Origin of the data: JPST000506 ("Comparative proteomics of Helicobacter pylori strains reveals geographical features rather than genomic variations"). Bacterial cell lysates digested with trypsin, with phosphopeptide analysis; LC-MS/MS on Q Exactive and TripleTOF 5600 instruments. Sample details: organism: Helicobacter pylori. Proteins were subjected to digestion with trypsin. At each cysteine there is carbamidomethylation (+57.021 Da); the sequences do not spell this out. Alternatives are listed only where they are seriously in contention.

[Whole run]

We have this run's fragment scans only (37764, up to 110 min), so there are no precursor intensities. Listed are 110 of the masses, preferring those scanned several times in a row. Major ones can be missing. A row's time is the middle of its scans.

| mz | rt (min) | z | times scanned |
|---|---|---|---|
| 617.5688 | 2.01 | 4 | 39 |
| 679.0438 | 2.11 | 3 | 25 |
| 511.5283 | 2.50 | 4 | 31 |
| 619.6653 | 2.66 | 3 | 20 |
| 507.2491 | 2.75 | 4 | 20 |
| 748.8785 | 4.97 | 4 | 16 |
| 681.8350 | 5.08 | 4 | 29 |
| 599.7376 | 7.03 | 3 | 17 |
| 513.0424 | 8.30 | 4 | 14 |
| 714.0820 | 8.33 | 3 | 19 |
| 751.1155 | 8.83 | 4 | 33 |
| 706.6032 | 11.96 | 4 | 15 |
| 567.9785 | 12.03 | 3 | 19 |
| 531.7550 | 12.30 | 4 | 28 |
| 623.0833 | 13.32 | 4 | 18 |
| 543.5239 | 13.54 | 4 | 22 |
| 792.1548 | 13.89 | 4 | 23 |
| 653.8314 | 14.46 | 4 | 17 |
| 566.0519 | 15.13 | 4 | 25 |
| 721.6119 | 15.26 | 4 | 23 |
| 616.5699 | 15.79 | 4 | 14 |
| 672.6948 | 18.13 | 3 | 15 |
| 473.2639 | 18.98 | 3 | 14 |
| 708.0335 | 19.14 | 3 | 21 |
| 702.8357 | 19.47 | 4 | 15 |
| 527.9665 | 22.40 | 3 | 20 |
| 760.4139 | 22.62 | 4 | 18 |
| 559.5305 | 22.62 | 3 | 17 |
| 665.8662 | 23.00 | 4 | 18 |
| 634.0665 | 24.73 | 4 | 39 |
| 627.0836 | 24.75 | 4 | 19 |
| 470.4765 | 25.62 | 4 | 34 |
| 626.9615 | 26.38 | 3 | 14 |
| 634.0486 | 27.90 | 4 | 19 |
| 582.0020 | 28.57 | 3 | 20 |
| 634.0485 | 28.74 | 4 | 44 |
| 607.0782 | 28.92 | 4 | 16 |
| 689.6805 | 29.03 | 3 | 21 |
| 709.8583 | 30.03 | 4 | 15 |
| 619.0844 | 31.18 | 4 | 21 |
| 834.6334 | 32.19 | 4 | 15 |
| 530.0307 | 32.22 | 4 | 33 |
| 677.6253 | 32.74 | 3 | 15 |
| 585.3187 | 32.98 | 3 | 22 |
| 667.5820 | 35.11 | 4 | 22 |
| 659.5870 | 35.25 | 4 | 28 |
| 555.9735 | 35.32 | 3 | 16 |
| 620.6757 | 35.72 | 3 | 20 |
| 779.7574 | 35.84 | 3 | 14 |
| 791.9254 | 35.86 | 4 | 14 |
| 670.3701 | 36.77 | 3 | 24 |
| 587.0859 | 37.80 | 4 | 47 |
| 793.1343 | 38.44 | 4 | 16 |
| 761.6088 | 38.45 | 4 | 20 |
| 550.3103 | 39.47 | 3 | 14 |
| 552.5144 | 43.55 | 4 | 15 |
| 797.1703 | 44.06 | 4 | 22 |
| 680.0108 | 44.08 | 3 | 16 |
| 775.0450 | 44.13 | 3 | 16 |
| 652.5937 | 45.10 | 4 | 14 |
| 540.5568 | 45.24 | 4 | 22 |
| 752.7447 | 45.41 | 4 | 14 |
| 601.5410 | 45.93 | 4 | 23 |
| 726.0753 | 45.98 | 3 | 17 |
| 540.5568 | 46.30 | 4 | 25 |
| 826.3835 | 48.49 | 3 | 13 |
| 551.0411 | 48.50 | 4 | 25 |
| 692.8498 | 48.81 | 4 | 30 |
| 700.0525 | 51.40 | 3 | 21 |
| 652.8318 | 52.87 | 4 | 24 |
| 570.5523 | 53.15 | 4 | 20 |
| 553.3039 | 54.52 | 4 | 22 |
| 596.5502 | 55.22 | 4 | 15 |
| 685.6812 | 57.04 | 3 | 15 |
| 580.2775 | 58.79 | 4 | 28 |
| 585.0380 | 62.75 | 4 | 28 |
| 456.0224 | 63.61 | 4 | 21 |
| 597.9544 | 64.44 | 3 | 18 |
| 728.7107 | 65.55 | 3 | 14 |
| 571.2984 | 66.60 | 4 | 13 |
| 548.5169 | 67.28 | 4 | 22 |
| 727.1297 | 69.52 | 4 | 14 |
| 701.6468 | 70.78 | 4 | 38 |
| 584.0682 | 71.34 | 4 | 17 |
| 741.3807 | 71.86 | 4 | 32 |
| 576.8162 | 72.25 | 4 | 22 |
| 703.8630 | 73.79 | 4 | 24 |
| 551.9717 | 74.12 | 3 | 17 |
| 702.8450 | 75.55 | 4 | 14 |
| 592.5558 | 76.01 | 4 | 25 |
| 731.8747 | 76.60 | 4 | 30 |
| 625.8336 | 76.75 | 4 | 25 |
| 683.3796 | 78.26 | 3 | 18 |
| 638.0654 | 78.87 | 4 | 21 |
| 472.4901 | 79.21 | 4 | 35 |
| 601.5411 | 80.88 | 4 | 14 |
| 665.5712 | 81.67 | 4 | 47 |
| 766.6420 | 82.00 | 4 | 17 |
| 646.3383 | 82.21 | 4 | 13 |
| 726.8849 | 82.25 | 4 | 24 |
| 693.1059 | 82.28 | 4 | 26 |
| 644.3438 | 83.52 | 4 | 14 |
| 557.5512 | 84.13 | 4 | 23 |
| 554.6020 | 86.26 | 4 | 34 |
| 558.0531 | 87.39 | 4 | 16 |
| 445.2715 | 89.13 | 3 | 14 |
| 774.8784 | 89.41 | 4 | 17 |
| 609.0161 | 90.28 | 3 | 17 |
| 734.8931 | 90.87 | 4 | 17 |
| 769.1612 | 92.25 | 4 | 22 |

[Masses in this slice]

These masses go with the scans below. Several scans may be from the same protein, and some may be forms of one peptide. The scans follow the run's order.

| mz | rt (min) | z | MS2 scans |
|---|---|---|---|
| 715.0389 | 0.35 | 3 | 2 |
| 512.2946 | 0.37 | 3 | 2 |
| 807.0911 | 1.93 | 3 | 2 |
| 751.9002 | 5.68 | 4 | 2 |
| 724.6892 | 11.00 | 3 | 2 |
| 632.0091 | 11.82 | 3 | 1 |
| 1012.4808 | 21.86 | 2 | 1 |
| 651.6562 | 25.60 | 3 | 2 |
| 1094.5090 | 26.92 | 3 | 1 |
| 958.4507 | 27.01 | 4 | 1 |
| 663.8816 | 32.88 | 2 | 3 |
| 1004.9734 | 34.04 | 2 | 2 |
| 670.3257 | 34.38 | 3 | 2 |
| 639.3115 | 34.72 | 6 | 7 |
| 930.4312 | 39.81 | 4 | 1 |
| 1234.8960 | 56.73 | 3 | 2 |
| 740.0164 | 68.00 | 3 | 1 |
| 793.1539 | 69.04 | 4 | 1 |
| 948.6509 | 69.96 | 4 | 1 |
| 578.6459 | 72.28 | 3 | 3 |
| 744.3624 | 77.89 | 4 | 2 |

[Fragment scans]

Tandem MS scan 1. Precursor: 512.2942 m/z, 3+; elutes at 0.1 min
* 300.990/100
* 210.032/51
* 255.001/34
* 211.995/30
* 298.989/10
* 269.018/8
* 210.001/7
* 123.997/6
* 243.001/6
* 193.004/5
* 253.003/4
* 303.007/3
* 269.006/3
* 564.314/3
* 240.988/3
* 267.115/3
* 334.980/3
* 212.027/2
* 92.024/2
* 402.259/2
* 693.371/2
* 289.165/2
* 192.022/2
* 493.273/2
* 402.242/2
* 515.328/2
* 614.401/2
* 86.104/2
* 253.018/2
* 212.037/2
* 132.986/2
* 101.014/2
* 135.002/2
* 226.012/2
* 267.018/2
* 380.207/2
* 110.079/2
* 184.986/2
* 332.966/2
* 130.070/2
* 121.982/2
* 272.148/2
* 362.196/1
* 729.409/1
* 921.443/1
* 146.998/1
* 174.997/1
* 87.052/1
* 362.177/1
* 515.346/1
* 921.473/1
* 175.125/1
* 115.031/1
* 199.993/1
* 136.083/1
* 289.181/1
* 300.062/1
Top candidate: HELIAEIDVLLGGR
Estimated probability: 90%
Alternatives: none in contention
Source protein: ATP-dependent zinc metalloprotease FtsH (ftsH, P71408)
Peak identities: [(289.165, "y3"), (362.177, "b3-H2O"), (402.242, "y4"), (493.273, "b4"), (515.328, "y5"), (564.314, "b5"), (614.401, "y6"), (921.473, "b8")]

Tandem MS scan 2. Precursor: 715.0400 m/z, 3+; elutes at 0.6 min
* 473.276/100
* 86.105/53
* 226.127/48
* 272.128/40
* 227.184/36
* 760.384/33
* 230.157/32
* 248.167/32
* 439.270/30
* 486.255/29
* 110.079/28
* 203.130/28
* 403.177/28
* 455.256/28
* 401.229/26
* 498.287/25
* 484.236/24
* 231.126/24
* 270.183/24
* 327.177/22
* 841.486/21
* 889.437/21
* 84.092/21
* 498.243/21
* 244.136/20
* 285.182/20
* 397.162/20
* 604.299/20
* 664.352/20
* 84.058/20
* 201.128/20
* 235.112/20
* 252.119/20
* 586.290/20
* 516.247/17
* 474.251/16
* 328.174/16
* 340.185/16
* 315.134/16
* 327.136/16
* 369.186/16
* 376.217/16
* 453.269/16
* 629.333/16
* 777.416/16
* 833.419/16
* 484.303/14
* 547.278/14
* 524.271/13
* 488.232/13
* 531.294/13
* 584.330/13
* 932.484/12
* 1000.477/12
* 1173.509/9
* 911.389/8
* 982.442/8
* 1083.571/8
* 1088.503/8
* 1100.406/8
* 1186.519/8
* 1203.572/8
Top candidate: MVDGVLLLVDAQEGVMPQTK
Estimated probability: 90%
Alternatives: none in contention
Source protein: Large ribosomal subunit assembly factor BipA (bipA, O25225)
Peak identities: [(376.217, "y3"), (455.256, "y4-H2O"), (473.276, "y4"), (841.486, "b8"), (889.437, "y8"), (1000.477, "y9-NH3"), (1186.519, "y11-NH3"), (1203.572, "y11")]

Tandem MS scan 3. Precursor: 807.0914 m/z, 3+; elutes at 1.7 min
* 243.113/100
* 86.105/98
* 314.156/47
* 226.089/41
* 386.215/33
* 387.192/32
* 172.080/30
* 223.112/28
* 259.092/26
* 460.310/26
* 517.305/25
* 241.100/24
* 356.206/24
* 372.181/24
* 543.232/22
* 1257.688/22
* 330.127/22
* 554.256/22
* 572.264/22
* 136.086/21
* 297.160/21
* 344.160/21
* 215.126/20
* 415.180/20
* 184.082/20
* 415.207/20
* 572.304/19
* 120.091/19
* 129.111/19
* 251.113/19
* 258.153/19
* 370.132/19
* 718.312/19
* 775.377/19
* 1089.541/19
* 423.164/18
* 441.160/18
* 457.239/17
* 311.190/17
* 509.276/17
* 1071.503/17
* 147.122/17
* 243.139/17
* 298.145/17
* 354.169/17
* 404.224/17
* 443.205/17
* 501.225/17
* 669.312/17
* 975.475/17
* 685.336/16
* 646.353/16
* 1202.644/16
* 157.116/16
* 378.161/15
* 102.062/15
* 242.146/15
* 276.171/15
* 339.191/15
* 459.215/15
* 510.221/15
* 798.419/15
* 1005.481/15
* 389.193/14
Top candidate: GVISYATNQALVINSLEELQEK
Estimated probability: 90%
Alternatives: none in contention
Source protein: a variant or close relative of 4-hydroxy-3-methylbut-2-enyl diphosphate reductase (ispH, P65185)
Peak identities: [(387.192, "y3-NH3"), (404.224, "y3"), (517.305, "y4"), (646.353, "y5"), (775.377, "y6"), (1005.481, "b10"), (1089.541, "y9"), (1202.644, "y10")]

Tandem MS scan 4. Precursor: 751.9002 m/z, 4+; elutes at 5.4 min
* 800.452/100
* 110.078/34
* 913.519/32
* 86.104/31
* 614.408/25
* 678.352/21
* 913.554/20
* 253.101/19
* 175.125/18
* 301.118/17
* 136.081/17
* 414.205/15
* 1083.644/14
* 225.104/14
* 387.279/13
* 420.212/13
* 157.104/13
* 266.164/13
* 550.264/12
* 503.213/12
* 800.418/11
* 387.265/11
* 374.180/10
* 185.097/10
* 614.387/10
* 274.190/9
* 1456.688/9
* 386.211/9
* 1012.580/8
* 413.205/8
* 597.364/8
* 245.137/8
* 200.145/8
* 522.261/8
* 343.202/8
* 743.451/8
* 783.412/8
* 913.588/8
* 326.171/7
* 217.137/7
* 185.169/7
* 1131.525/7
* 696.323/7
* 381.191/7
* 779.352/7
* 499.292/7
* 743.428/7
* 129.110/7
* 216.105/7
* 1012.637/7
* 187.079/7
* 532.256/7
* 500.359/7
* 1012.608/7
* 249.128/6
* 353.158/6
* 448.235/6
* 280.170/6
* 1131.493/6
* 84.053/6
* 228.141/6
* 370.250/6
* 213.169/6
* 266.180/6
Top candidate: SPLDHKPFEEYLHSQIAVIGENILVR
Estimated probability: 99%
Alternatives: none in contention
Source protein: a variant or close relative of Elongation factor Ts (tsf, Q9ZJ71)
Peak identities: [(274.190, "y2"), (280.170, "b3-H2O"), (326.171, "int. PLD"), (353.158, "int. HSQ"), (370.250, "y3-NH3"), (381.191, "int. DHK"), (387.265, "y3"), (413.205, "b4"), (500.359, "y4"), (503.213, "int. PFEE"), (532.256, "b5-H2O"), (550.264, "b5"), (597.364, "y5-NH3"), (614.408, "y5"), (678.352, "b6"), (743.451, "y6"), (800.452, "y7"), (913.554, "y8"), (1012.608, "y9"), (1083.644, "y10"), (1456.688, "b12")]

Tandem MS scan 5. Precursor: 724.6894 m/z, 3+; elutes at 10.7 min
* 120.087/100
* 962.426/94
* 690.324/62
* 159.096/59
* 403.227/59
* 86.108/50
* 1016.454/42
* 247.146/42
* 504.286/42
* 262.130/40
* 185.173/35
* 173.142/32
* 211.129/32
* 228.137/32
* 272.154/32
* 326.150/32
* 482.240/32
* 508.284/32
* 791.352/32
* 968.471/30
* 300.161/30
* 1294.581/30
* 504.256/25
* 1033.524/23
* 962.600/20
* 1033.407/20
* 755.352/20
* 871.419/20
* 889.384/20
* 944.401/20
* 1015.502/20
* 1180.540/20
Top candidate: no reliable match

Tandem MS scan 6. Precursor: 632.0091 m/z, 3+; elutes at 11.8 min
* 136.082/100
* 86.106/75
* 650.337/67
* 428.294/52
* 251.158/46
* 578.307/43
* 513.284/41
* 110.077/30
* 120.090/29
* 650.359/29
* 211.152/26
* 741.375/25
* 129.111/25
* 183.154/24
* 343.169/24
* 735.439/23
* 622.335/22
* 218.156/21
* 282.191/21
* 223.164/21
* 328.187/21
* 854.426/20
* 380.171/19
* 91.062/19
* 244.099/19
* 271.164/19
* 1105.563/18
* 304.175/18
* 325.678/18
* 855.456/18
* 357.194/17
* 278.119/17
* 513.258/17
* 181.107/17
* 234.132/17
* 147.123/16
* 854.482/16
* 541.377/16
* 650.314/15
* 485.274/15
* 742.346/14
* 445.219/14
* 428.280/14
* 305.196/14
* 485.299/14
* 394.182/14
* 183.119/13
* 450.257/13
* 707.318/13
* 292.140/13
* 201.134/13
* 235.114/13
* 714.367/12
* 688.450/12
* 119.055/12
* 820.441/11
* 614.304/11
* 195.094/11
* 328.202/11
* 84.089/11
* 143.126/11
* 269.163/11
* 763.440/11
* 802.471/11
Top candidate: NRLEHIVQDIVLDMAK
Estimated probability: 60%
Alternatives: another sequence or form (40%)
Source protein: Type I restriction enzyme endonuclease subunit (HGK51_07425, A0ABD7CFG3), if the peptide is right
Peak identities: [(325.678, "b5 2+"), (513.284, "b4"), (650.337, "b5"), (650.359, "b11-H2O 2+"), (1105.563, "b9")]

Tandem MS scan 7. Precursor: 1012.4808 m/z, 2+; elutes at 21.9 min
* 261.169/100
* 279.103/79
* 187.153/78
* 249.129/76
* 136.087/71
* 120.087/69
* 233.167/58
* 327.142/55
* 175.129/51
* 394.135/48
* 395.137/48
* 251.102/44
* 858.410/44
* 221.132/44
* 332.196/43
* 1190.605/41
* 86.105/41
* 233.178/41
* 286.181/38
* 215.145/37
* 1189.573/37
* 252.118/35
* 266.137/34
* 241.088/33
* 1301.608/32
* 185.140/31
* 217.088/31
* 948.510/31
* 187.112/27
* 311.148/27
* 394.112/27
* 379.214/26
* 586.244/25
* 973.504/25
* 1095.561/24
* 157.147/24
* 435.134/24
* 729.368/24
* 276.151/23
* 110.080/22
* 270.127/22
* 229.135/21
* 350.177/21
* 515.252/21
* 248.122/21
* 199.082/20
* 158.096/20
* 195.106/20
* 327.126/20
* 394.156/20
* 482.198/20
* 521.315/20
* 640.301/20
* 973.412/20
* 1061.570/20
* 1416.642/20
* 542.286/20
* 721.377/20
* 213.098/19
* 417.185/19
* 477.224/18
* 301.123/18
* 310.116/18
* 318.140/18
Top candidate: FLAIYDTNLDEFYMIR
Estimated probability: 90%
Alternatives: none in contention
Source protein: Polyphosphate kinase (ppk, A0A7K1NYU7)
Peak identities: [(332.196, "b3"), (729.368, "y5"), (858.410, "y6"), (1301.608, "y10"), (1416.642, "y11")]

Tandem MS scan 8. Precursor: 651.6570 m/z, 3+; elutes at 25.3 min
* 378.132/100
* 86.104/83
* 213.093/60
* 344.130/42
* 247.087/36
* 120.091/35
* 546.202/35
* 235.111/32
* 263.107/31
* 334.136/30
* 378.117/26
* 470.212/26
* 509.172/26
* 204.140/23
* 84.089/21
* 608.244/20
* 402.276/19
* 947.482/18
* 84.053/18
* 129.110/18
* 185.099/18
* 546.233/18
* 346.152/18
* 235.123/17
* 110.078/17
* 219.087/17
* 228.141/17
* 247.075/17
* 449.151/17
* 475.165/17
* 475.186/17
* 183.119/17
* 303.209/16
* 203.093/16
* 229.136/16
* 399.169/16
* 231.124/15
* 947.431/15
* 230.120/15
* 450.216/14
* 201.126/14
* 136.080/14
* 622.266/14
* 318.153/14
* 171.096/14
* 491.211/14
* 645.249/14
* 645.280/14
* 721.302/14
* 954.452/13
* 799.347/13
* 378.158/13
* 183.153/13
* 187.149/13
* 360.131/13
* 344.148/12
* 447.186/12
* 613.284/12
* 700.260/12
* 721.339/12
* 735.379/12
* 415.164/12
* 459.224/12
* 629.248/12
Top candidate: IDFDMVIATPDMMAVVGK
Estimated probability: 90%
Alternatives: none in contention
Source protein: Large ribosomal subunit protein uL1 (rplA, P56029)
Peak identities: [(201.126, "a2"), (204.140, "y2"), (303.209, "y3"), (402.276, "y4"), (491.211, "b4"), (622.266, "b5"), (721.339, "b6"), (735.379, "y7"), (947.482, "y9")]

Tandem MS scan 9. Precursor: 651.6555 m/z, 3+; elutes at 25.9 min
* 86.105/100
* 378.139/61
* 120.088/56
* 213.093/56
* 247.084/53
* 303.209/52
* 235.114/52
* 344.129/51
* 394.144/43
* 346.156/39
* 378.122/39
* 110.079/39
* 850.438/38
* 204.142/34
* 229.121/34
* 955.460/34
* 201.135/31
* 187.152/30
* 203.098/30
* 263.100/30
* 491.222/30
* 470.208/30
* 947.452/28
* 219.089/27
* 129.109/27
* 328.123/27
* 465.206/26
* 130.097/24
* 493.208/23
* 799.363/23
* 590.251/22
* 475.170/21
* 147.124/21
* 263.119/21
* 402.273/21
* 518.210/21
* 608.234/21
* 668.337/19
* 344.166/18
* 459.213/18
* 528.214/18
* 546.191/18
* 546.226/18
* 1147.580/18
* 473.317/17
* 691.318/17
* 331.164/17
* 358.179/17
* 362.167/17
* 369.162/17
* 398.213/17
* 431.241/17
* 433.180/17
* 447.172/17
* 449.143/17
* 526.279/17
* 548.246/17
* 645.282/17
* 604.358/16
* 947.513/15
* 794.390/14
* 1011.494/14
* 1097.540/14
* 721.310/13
Same precursor as scan 8. The peaks in common include that scan's b4, y3 and y4.
Top candidate: IDFDMVIATPDMMAVVGK
Estimated probability: 90%
Alternatives: none in contention
Source protein: Large ribosomal subunit protein uL1 (rplA, P56029)
Peak identities: [(229.121, "b2"), (303.209, "y3"), (358.179, "b3-H2O"), (402.273, "y4"), (473.317, "y5"), (491.222, "b4"), (604.358, "y6"), (721.310, "b6"), (850.438, "y8"), (947.452, "y9")]

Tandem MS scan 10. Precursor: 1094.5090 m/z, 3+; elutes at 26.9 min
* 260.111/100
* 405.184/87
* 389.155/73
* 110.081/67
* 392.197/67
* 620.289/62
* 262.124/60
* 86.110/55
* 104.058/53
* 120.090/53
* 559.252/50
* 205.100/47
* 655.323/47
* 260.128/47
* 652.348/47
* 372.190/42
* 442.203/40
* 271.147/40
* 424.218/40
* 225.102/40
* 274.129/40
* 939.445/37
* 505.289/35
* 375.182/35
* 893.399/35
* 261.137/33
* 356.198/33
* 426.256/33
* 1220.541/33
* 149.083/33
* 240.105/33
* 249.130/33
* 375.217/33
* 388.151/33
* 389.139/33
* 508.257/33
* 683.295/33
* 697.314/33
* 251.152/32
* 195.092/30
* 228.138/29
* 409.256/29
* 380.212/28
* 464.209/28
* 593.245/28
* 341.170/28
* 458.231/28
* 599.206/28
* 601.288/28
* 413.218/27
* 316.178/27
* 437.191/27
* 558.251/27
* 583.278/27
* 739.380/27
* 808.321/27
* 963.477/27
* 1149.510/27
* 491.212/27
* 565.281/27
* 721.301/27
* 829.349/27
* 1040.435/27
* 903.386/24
Top candidate: MQEFLGFGVVGNFAGHLEQAGESHSFINMK
Estimated probability: 60%
Alternatives: another sequence or form (40%)
Source protein: Valyl-tRNA synthetase (B0X41_01355, A0AB36KH43), if the peptide is right
Peak identities: [(260.111, "b2"), (389.155, "b3"), (392.197, "y3"), (505.289, "y4"), (652.348, "y5"), (739.380, "y6"), (893.399, "b8-NH3"), (963.477, "y8")]

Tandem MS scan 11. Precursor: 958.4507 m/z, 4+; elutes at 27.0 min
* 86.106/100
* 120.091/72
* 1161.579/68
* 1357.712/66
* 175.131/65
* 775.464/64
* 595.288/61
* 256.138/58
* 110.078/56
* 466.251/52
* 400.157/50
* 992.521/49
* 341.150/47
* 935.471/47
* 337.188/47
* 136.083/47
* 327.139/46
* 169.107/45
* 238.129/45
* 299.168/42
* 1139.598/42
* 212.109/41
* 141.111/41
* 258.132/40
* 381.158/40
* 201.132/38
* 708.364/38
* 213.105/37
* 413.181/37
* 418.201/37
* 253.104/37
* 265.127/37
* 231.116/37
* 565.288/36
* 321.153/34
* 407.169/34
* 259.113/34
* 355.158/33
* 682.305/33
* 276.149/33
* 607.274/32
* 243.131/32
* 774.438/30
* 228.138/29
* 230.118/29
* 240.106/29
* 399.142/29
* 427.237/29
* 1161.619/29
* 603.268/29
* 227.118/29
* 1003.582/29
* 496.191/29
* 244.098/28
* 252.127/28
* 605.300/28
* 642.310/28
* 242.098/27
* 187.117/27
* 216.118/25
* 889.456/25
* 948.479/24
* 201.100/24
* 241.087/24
Top candidate: KIGVHDNEVFQTLYYEAMMTGQNPENLIEQYR
Estimated probability: 60%
Alternatives: another sequence or form (40%)
Source protein: Trigger factor (tig, P56420), if the peptide is right
Peak identities: [(321.153, "y2-NH3"), (466.251, "y3"), (595.288, "y4"), (708.364, "y5"), (992.521, "b9"), (1139.598, "b10"), (1161.579, "y9")]

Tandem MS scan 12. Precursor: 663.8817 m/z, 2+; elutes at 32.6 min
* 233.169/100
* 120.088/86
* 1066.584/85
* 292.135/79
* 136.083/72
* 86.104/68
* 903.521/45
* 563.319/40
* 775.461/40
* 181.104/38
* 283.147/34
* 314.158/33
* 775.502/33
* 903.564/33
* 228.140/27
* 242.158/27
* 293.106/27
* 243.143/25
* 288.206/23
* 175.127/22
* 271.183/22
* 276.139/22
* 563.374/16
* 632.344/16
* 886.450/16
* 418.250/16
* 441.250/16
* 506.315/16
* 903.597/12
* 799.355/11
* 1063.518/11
Top candidate: LFYQLVGAFLR
Estimated probability: 90%
Alternatives: none in contention
Source protein: Type I restriction enzyme endonuclease subunit (HGK51_07425, A0ABD7CFG3)
Peak identities: [(233.169, "a2"), (288.206, "y2"), (418.250, "y3-NH3"), (506.315, "y4"), (563.319, "y5"), (1066.584, "y9")]

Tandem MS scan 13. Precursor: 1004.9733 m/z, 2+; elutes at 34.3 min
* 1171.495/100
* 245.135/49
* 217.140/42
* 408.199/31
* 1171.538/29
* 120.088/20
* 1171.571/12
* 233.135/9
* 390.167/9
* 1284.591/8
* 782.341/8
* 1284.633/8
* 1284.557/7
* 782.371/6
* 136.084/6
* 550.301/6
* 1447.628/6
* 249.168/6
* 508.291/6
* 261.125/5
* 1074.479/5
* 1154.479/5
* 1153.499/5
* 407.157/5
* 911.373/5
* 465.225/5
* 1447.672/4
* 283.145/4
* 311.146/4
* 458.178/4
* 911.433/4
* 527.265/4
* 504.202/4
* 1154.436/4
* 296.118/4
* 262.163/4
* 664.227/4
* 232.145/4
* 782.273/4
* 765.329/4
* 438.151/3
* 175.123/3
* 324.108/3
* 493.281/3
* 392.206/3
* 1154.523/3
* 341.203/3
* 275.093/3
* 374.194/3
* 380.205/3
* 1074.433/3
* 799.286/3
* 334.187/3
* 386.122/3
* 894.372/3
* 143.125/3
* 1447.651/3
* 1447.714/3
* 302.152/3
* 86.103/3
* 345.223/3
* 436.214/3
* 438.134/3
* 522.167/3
Top candidate: GLFPFYIPYENCYLGR
Estimated probability: 99%
Alternatives: none in contention
Source protein: Valyl-tRNA synthetase (B0X41_01355, A0AB36KH43)
Peak identities: [(175.123, "y1"), (232.145, "y2"), (345.223, "y3"), (508.291, "y4"), (765.329, "y6-NH3"), (782.371, "y6"), (894.372, "y7-NH3"), (911.433, "y14-NH3 2+"), (1074.479, "y8"), (1153.499, "y9-H2O"), (1154.479, "y9-NH3"), (1171.538, "y9"), (1284.591, "y10"), (1447.672, "y11")]

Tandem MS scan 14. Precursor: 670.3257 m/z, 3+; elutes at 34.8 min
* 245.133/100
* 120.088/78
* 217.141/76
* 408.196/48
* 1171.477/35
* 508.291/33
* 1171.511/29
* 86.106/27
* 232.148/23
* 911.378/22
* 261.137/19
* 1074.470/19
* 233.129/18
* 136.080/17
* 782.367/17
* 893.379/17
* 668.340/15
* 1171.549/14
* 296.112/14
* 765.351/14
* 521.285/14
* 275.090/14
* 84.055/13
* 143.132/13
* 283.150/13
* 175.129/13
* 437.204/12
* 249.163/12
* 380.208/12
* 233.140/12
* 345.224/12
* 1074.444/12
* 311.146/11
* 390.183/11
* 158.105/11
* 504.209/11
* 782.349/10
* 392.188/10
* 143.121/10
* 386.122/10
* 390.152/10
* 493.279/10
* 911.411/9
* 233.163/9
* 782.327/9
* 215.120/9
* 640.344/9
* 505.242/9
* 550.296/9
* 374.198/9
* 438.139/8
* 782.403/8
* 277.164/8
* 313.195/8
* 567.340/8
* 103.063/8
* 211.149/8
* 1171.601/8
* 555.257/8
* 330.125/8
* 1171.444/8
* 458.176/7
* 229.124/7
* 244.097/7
Same neutral mass as scan 13, at another charge. Recurring here: that scan's y3, y4, y6 and y8.
Top candidate: GLFPFYIPYENCYLGR
Estimated probability: 90%
Alternatives: none in contention
Source protein: Valyl-tRNA synthetase (B0X41_01355, A0AB36KH43)
Peak identities: [(143.121, "a2"), (345.224, "y3"), (508.291, "y4"), (782.367, "y6"), (911.411, "y7"), (1074.470, "y8"), (1171.511, "y9")]

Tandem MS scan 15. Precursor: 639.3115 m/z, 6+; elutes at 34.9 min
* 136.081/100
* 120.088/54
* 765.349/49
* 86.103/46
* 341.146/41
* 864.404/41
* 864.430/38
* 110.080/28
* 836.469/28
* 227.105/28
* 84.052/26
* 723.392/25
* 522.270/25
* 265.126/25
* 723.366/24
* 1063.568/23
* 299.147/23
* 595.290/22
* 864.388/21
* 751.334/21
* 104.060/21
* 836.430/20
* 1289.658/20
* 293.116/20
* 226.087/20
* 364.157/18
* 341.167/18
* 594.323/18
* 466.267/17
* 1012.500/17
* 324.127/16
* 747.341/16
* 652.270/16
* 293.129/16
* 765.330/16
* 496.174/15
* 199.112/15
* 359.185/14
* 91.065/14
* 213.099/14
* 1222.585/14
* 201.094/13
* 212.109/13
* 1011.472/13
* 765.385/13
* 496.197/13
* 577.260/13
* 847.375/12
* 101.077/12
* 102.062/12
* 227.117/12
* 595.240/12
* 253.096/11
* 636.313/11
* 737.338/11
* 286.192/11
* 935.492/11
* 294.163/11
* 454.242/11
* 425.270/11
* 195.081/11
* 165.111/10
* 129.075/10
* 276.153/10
Top candidate: IGVHDNEVFQTLYYEAMMTGQNPENLIEQYRK
Estimated probability: 90%
Alternatives: none in contention
Source protein: Trigger factor (tig, P56420)
Peak identities: [(286.192, "y2-NH3"), (341.146, "int. NPE"), (466.267, "y7-H2O 2+"), (522.270, "b5"), (636.313, "b6"), (723.366, "y5"), (747.341, "b7-H2O"), (765.349, "b7"), (836.430, "y14-H2O 2+"), (836.469, "y6"), (864.404, "y21 3+"), (864.430, "b8"), (1011.472, "b9"), (1222.585, "b11-H2O")]

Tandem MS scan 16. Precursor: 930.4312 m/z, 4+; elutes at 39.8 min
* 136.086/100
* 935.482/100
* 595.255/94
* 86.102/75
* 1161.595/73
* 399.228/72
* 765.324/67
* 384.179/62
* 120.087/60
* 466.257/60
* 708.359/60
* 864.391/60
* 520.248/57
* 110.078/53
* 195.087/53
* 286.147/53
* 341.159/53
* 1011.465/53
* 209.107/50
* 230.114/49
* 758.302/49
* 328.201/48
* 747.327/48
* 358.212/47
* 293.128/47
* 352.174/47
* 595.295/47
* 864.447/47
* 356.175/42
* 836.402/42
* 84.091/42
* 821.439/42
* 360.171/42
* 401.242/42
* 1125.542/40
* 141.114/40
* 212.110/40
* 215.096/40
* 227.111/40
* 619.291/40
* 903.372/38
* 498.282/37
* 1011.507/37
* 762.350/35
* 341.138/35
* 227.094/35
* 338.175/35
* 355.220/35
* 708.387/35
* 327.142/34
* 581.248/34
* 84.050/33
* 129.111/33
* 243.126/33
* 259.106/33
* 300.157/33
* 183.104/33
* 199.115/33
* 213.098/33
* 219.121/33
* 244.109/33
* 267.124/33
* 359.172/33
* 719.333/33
Top candidate: IGVHDNEVFQTLYYEAMM[+15.9949]TGQNPENLIEQYR
Estimated probability: 30%
Alternatives: IGVHDNEVFQTLYYEAM[+15.9949]MTGQNPENLIEQYR (30%); another sequence or form (40%)
Source protein: Trigger factor (tig, P56420), if the peptide is right
Peak identities (first sequence): [(129.111, "imm R"), (595.295, "y4"), (619.291, "b6-NH3"), (708.359, "y5"), (821.439, "y6"), (935.482, "y7"), (1011.465, "y17-H2O 2+"), (1011.507, "b9"), (1161.595, "y9")]

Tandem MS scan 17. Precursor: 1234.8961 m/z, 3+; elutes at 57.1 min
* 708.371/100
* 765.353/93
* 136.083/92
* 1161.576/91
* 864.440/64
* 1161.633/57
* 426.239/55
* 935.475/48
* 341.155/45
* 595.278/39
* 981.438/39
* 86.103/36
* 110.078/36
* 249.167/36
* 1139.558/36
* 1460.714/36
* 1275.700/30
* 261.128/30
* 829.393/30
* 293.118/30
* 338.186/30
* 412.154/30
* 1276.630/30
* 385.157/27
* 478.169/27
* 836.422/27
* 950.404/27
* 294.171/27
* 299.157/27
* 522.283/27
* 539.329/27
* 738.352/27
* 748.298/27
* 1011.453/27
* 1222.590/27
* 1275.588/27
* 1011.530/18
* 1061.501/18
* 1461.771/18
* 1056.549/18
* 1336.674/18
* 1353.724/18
Top candidate: IGVHDNEVFQTLYYEAMMTGQNPENLIEQYR
Estimated probability: 60%
Alternatives: another sequence or form (40%)
Source protein: Trigger factor (tig, P56420), if the peptide is right
Peak identities: [(338.186, "y2"), (595.278, "y4"), (708.371, "y5"), (765.353, "b7"), (1139.558, "b10"), (1161.576, "y9"), (1222.590, "b11-H2O"), (1336.674, "b12-NH3"), (1460.714, "y12")]

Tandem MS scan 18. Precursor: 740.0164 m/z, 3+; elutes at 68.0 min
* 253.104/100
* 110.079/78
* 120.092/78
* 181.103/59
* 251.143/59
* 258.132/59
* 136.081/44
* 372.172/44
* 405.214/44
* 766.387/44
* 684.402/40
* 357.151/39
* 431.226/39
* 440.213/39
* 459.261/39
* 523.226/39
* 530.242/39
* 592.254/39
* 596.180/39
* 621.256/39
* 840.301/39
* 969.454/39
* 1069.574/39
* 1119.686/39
Top candidate: no peptide assigned

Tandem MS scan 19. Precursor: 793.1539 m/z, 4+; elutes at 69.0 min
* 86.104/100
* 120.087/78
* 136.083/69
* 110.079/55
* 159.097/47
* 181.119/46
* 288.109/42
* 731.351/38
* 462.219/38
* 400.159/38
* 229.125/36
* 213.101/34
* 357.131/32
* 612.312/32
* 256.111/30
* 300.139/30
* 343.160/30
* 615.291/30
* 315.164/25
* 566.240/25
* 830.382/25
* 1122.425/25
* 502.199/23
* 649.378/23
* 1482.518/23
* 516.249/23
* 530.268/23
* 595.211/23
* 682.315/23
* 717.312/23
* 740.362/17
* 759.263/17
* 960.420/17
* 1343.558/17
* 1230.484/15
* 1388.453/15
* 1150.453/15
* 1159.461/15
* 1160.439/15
Top candidate: unassigned

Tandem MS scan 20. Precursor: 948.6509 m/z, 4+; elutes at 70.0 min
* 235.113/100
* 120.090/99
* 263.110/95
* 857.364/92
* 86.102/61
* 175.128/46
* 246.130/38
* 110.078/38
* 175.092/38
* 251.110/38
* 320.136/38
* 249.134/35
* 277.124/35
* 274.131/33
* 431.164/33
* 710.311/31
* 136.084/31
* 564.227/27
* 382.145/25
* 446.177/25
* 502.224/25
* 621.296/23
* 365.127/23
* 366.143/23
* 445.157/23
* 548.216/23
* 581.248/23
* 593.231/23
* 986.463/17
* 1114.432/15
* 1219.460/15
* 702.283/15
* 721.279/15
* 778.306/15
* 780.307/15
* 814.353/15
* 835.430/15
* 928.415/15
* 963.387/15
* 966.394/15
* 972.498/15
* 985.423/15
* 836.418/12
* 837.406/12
Top candidate: DFGCIIDYSDLFDSLQEAHSDYTNGAFENYER
Estimated probability: 60%
Alternatives: another sequence or form (40%)
Source protein: a variant or close relative of Type I restriction enzyme endonuclease subunit (HGK51_07425, A0ABD7CFG3), if the peptide is right
Peak identities: [(564.227, "y4-NH3"), (593.231, "b5"), (710.311, "y5"), (857.364, "y6"), (928.415, "y7"), (966.394, "b8-H2O"), (985.423, "y8")]

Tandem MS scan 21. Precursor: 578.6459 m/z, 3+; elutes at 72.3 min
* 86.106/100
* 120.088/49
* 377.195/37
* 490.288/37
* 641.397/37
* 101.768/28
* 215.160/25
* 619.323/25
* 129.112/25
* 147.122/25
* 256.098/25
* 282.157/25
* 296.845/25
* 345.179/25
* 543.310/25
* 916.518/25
Top candidate: MNLAM[+15.9949]QLLALEIAMR
Estimated probability: 55%
Alternatives: M[+15.9949]NLAMQLLALEIAMR (30%)
Source protein: Glutamine--fructose-6-phosphate aminotransferase [isomerizing] (glmS, Q9ZJ94)
Peak identities (first sequence): [(377.195, "y3"), (490.288, "y4"), (619.323, "y5"), (916.518, "y8")]

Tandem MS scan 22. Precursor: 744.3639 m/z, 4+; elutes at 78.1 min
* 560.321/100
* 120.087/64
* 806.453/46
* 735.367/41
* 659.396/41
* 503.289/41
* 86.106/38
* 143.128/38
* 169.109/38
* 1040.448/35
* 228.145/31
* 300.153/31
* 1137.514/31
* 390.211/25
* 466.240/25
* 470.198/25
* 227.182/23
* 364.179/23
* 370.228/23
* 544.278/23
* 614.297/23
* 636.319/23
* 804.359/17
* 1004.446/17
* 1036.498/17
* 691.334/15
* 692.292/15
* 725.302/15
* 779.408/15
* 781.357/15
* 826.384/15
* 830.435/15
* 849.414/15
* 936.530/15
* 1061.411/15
Top candidate: AVAGEAHVPFFSM[+15.9949]GGSSFIEMFVGLGASR
Estimated probability: 55%
Alternatives: AVAGEAHVPFFSMGGSSFIEM[+15.9949]FVGLGASR (35%)
Source protein: ATP-dependent zinc metalloprotease FtsH (ftsH, P71408)
Peak identities (first sequence): [(390.211, "y4"), (503.289, "y5"), (560.321, "y6"), (636.319, "b7"), (659.396, "y7"), (735.367, "b8"), (781.357, "b16 2+"), (806.453, "y8")]

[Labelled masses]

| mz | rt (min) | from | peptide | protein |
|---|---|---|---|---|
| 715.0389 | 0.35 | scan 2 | MVDGVLLLVDAQEGVMPQTK | bipA |
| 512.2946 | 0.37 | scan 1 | HELIAEIDVLLGGR | ftsH |
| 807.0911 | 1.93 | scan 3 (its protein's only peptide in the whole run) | GVISYATNQALVINSLEELQEK | a variant or close relative of ispH (rests on one peptide) |
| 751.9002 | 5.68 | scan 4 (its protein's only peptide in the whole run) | SPLDHKPFEEYLHSQIAVIGENILVR | a variant or close relative of tsf (rests on one peptide) |
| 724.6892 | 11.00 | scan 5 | unknown | - |
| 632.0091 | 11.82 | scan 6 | NRLEHIVQDIVLDMAK (uncertain) | Type I restriction enzyme endonuclease subunit (A0ABD7CFG3), if the peptide is right |
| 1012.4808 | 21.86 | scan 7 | FLAIYDTNLDEFYMIR | ppk |
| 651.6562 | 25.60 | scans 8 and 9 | IDFDMVIATPDMMAVVGK | rplA |
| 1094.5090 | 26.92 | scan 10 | MQEFLGFGVVGNFAGHLEQAGESHSFINMK (uncertain) | Valyl-tRNA synthetase (A0AB36KH43), if the peptide is right |
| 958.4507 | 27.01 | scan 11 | KIGVHDNEVFQTLYYEAMMTGQNPENLIEQYR (uncertain) | tig, if the peptide is right |
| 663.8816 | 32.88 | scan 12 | LFYQLVGAFLR | Type I restriction enzyme endonuclease subunit (A0ABD7CFG3) |
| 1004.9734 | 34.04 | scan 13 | GLFPFYIPYENCYLGR | Valyl-tRNA synthetase (A0AB36KH43) |
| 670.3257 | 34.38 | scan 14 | GLFPFYIPYENCYLGR | Valyl-tRNA synthetase (A0AB36KH43) |
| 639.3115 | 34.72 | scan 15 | IGVHDNEVFQTLYYEAMMTGQNPENLIEQYRK | tig |
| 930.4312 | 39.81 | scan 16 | IGVHDNEVFQTLYYEAMM[+15.9949]TGQNPENLIEQYR (only a guess) | tig, if the peptide is right |
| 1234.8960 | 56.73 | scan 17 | IGVHDNEVFQTLYYEAMMTGQNPENLIEQYR (uncertain) | tig, if the peptide is right |
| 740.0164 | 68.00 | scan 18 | unknown | - |
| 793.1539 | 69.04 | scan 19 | unknown | - |
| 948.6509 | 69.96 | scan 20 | DFGCIIDYSDLFDSLQEAHSDYTNGAFENYER (uncertain) | a variant or close relative of Type I restriction enzyme endonuclease subunit (A0ABD7CFG3), if the peptide is right |
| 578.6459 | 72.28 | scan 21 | MNLAM[+15.9949]QLLALEIAMR (site uncertain) | glmS |
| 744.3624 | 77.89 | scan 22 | AVAGEAHVPFFSM[+15.9949]GGSSFIEMFVGLGASR (site uncertain) | ftsH |

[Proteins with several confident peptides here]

- Scans 1 and 22: 2 peptides of ATP-dependent zinc metalloprotease FtsH (ftsH, P71408). These scans cover residues 222-250 and 481-494 of its 632 residues.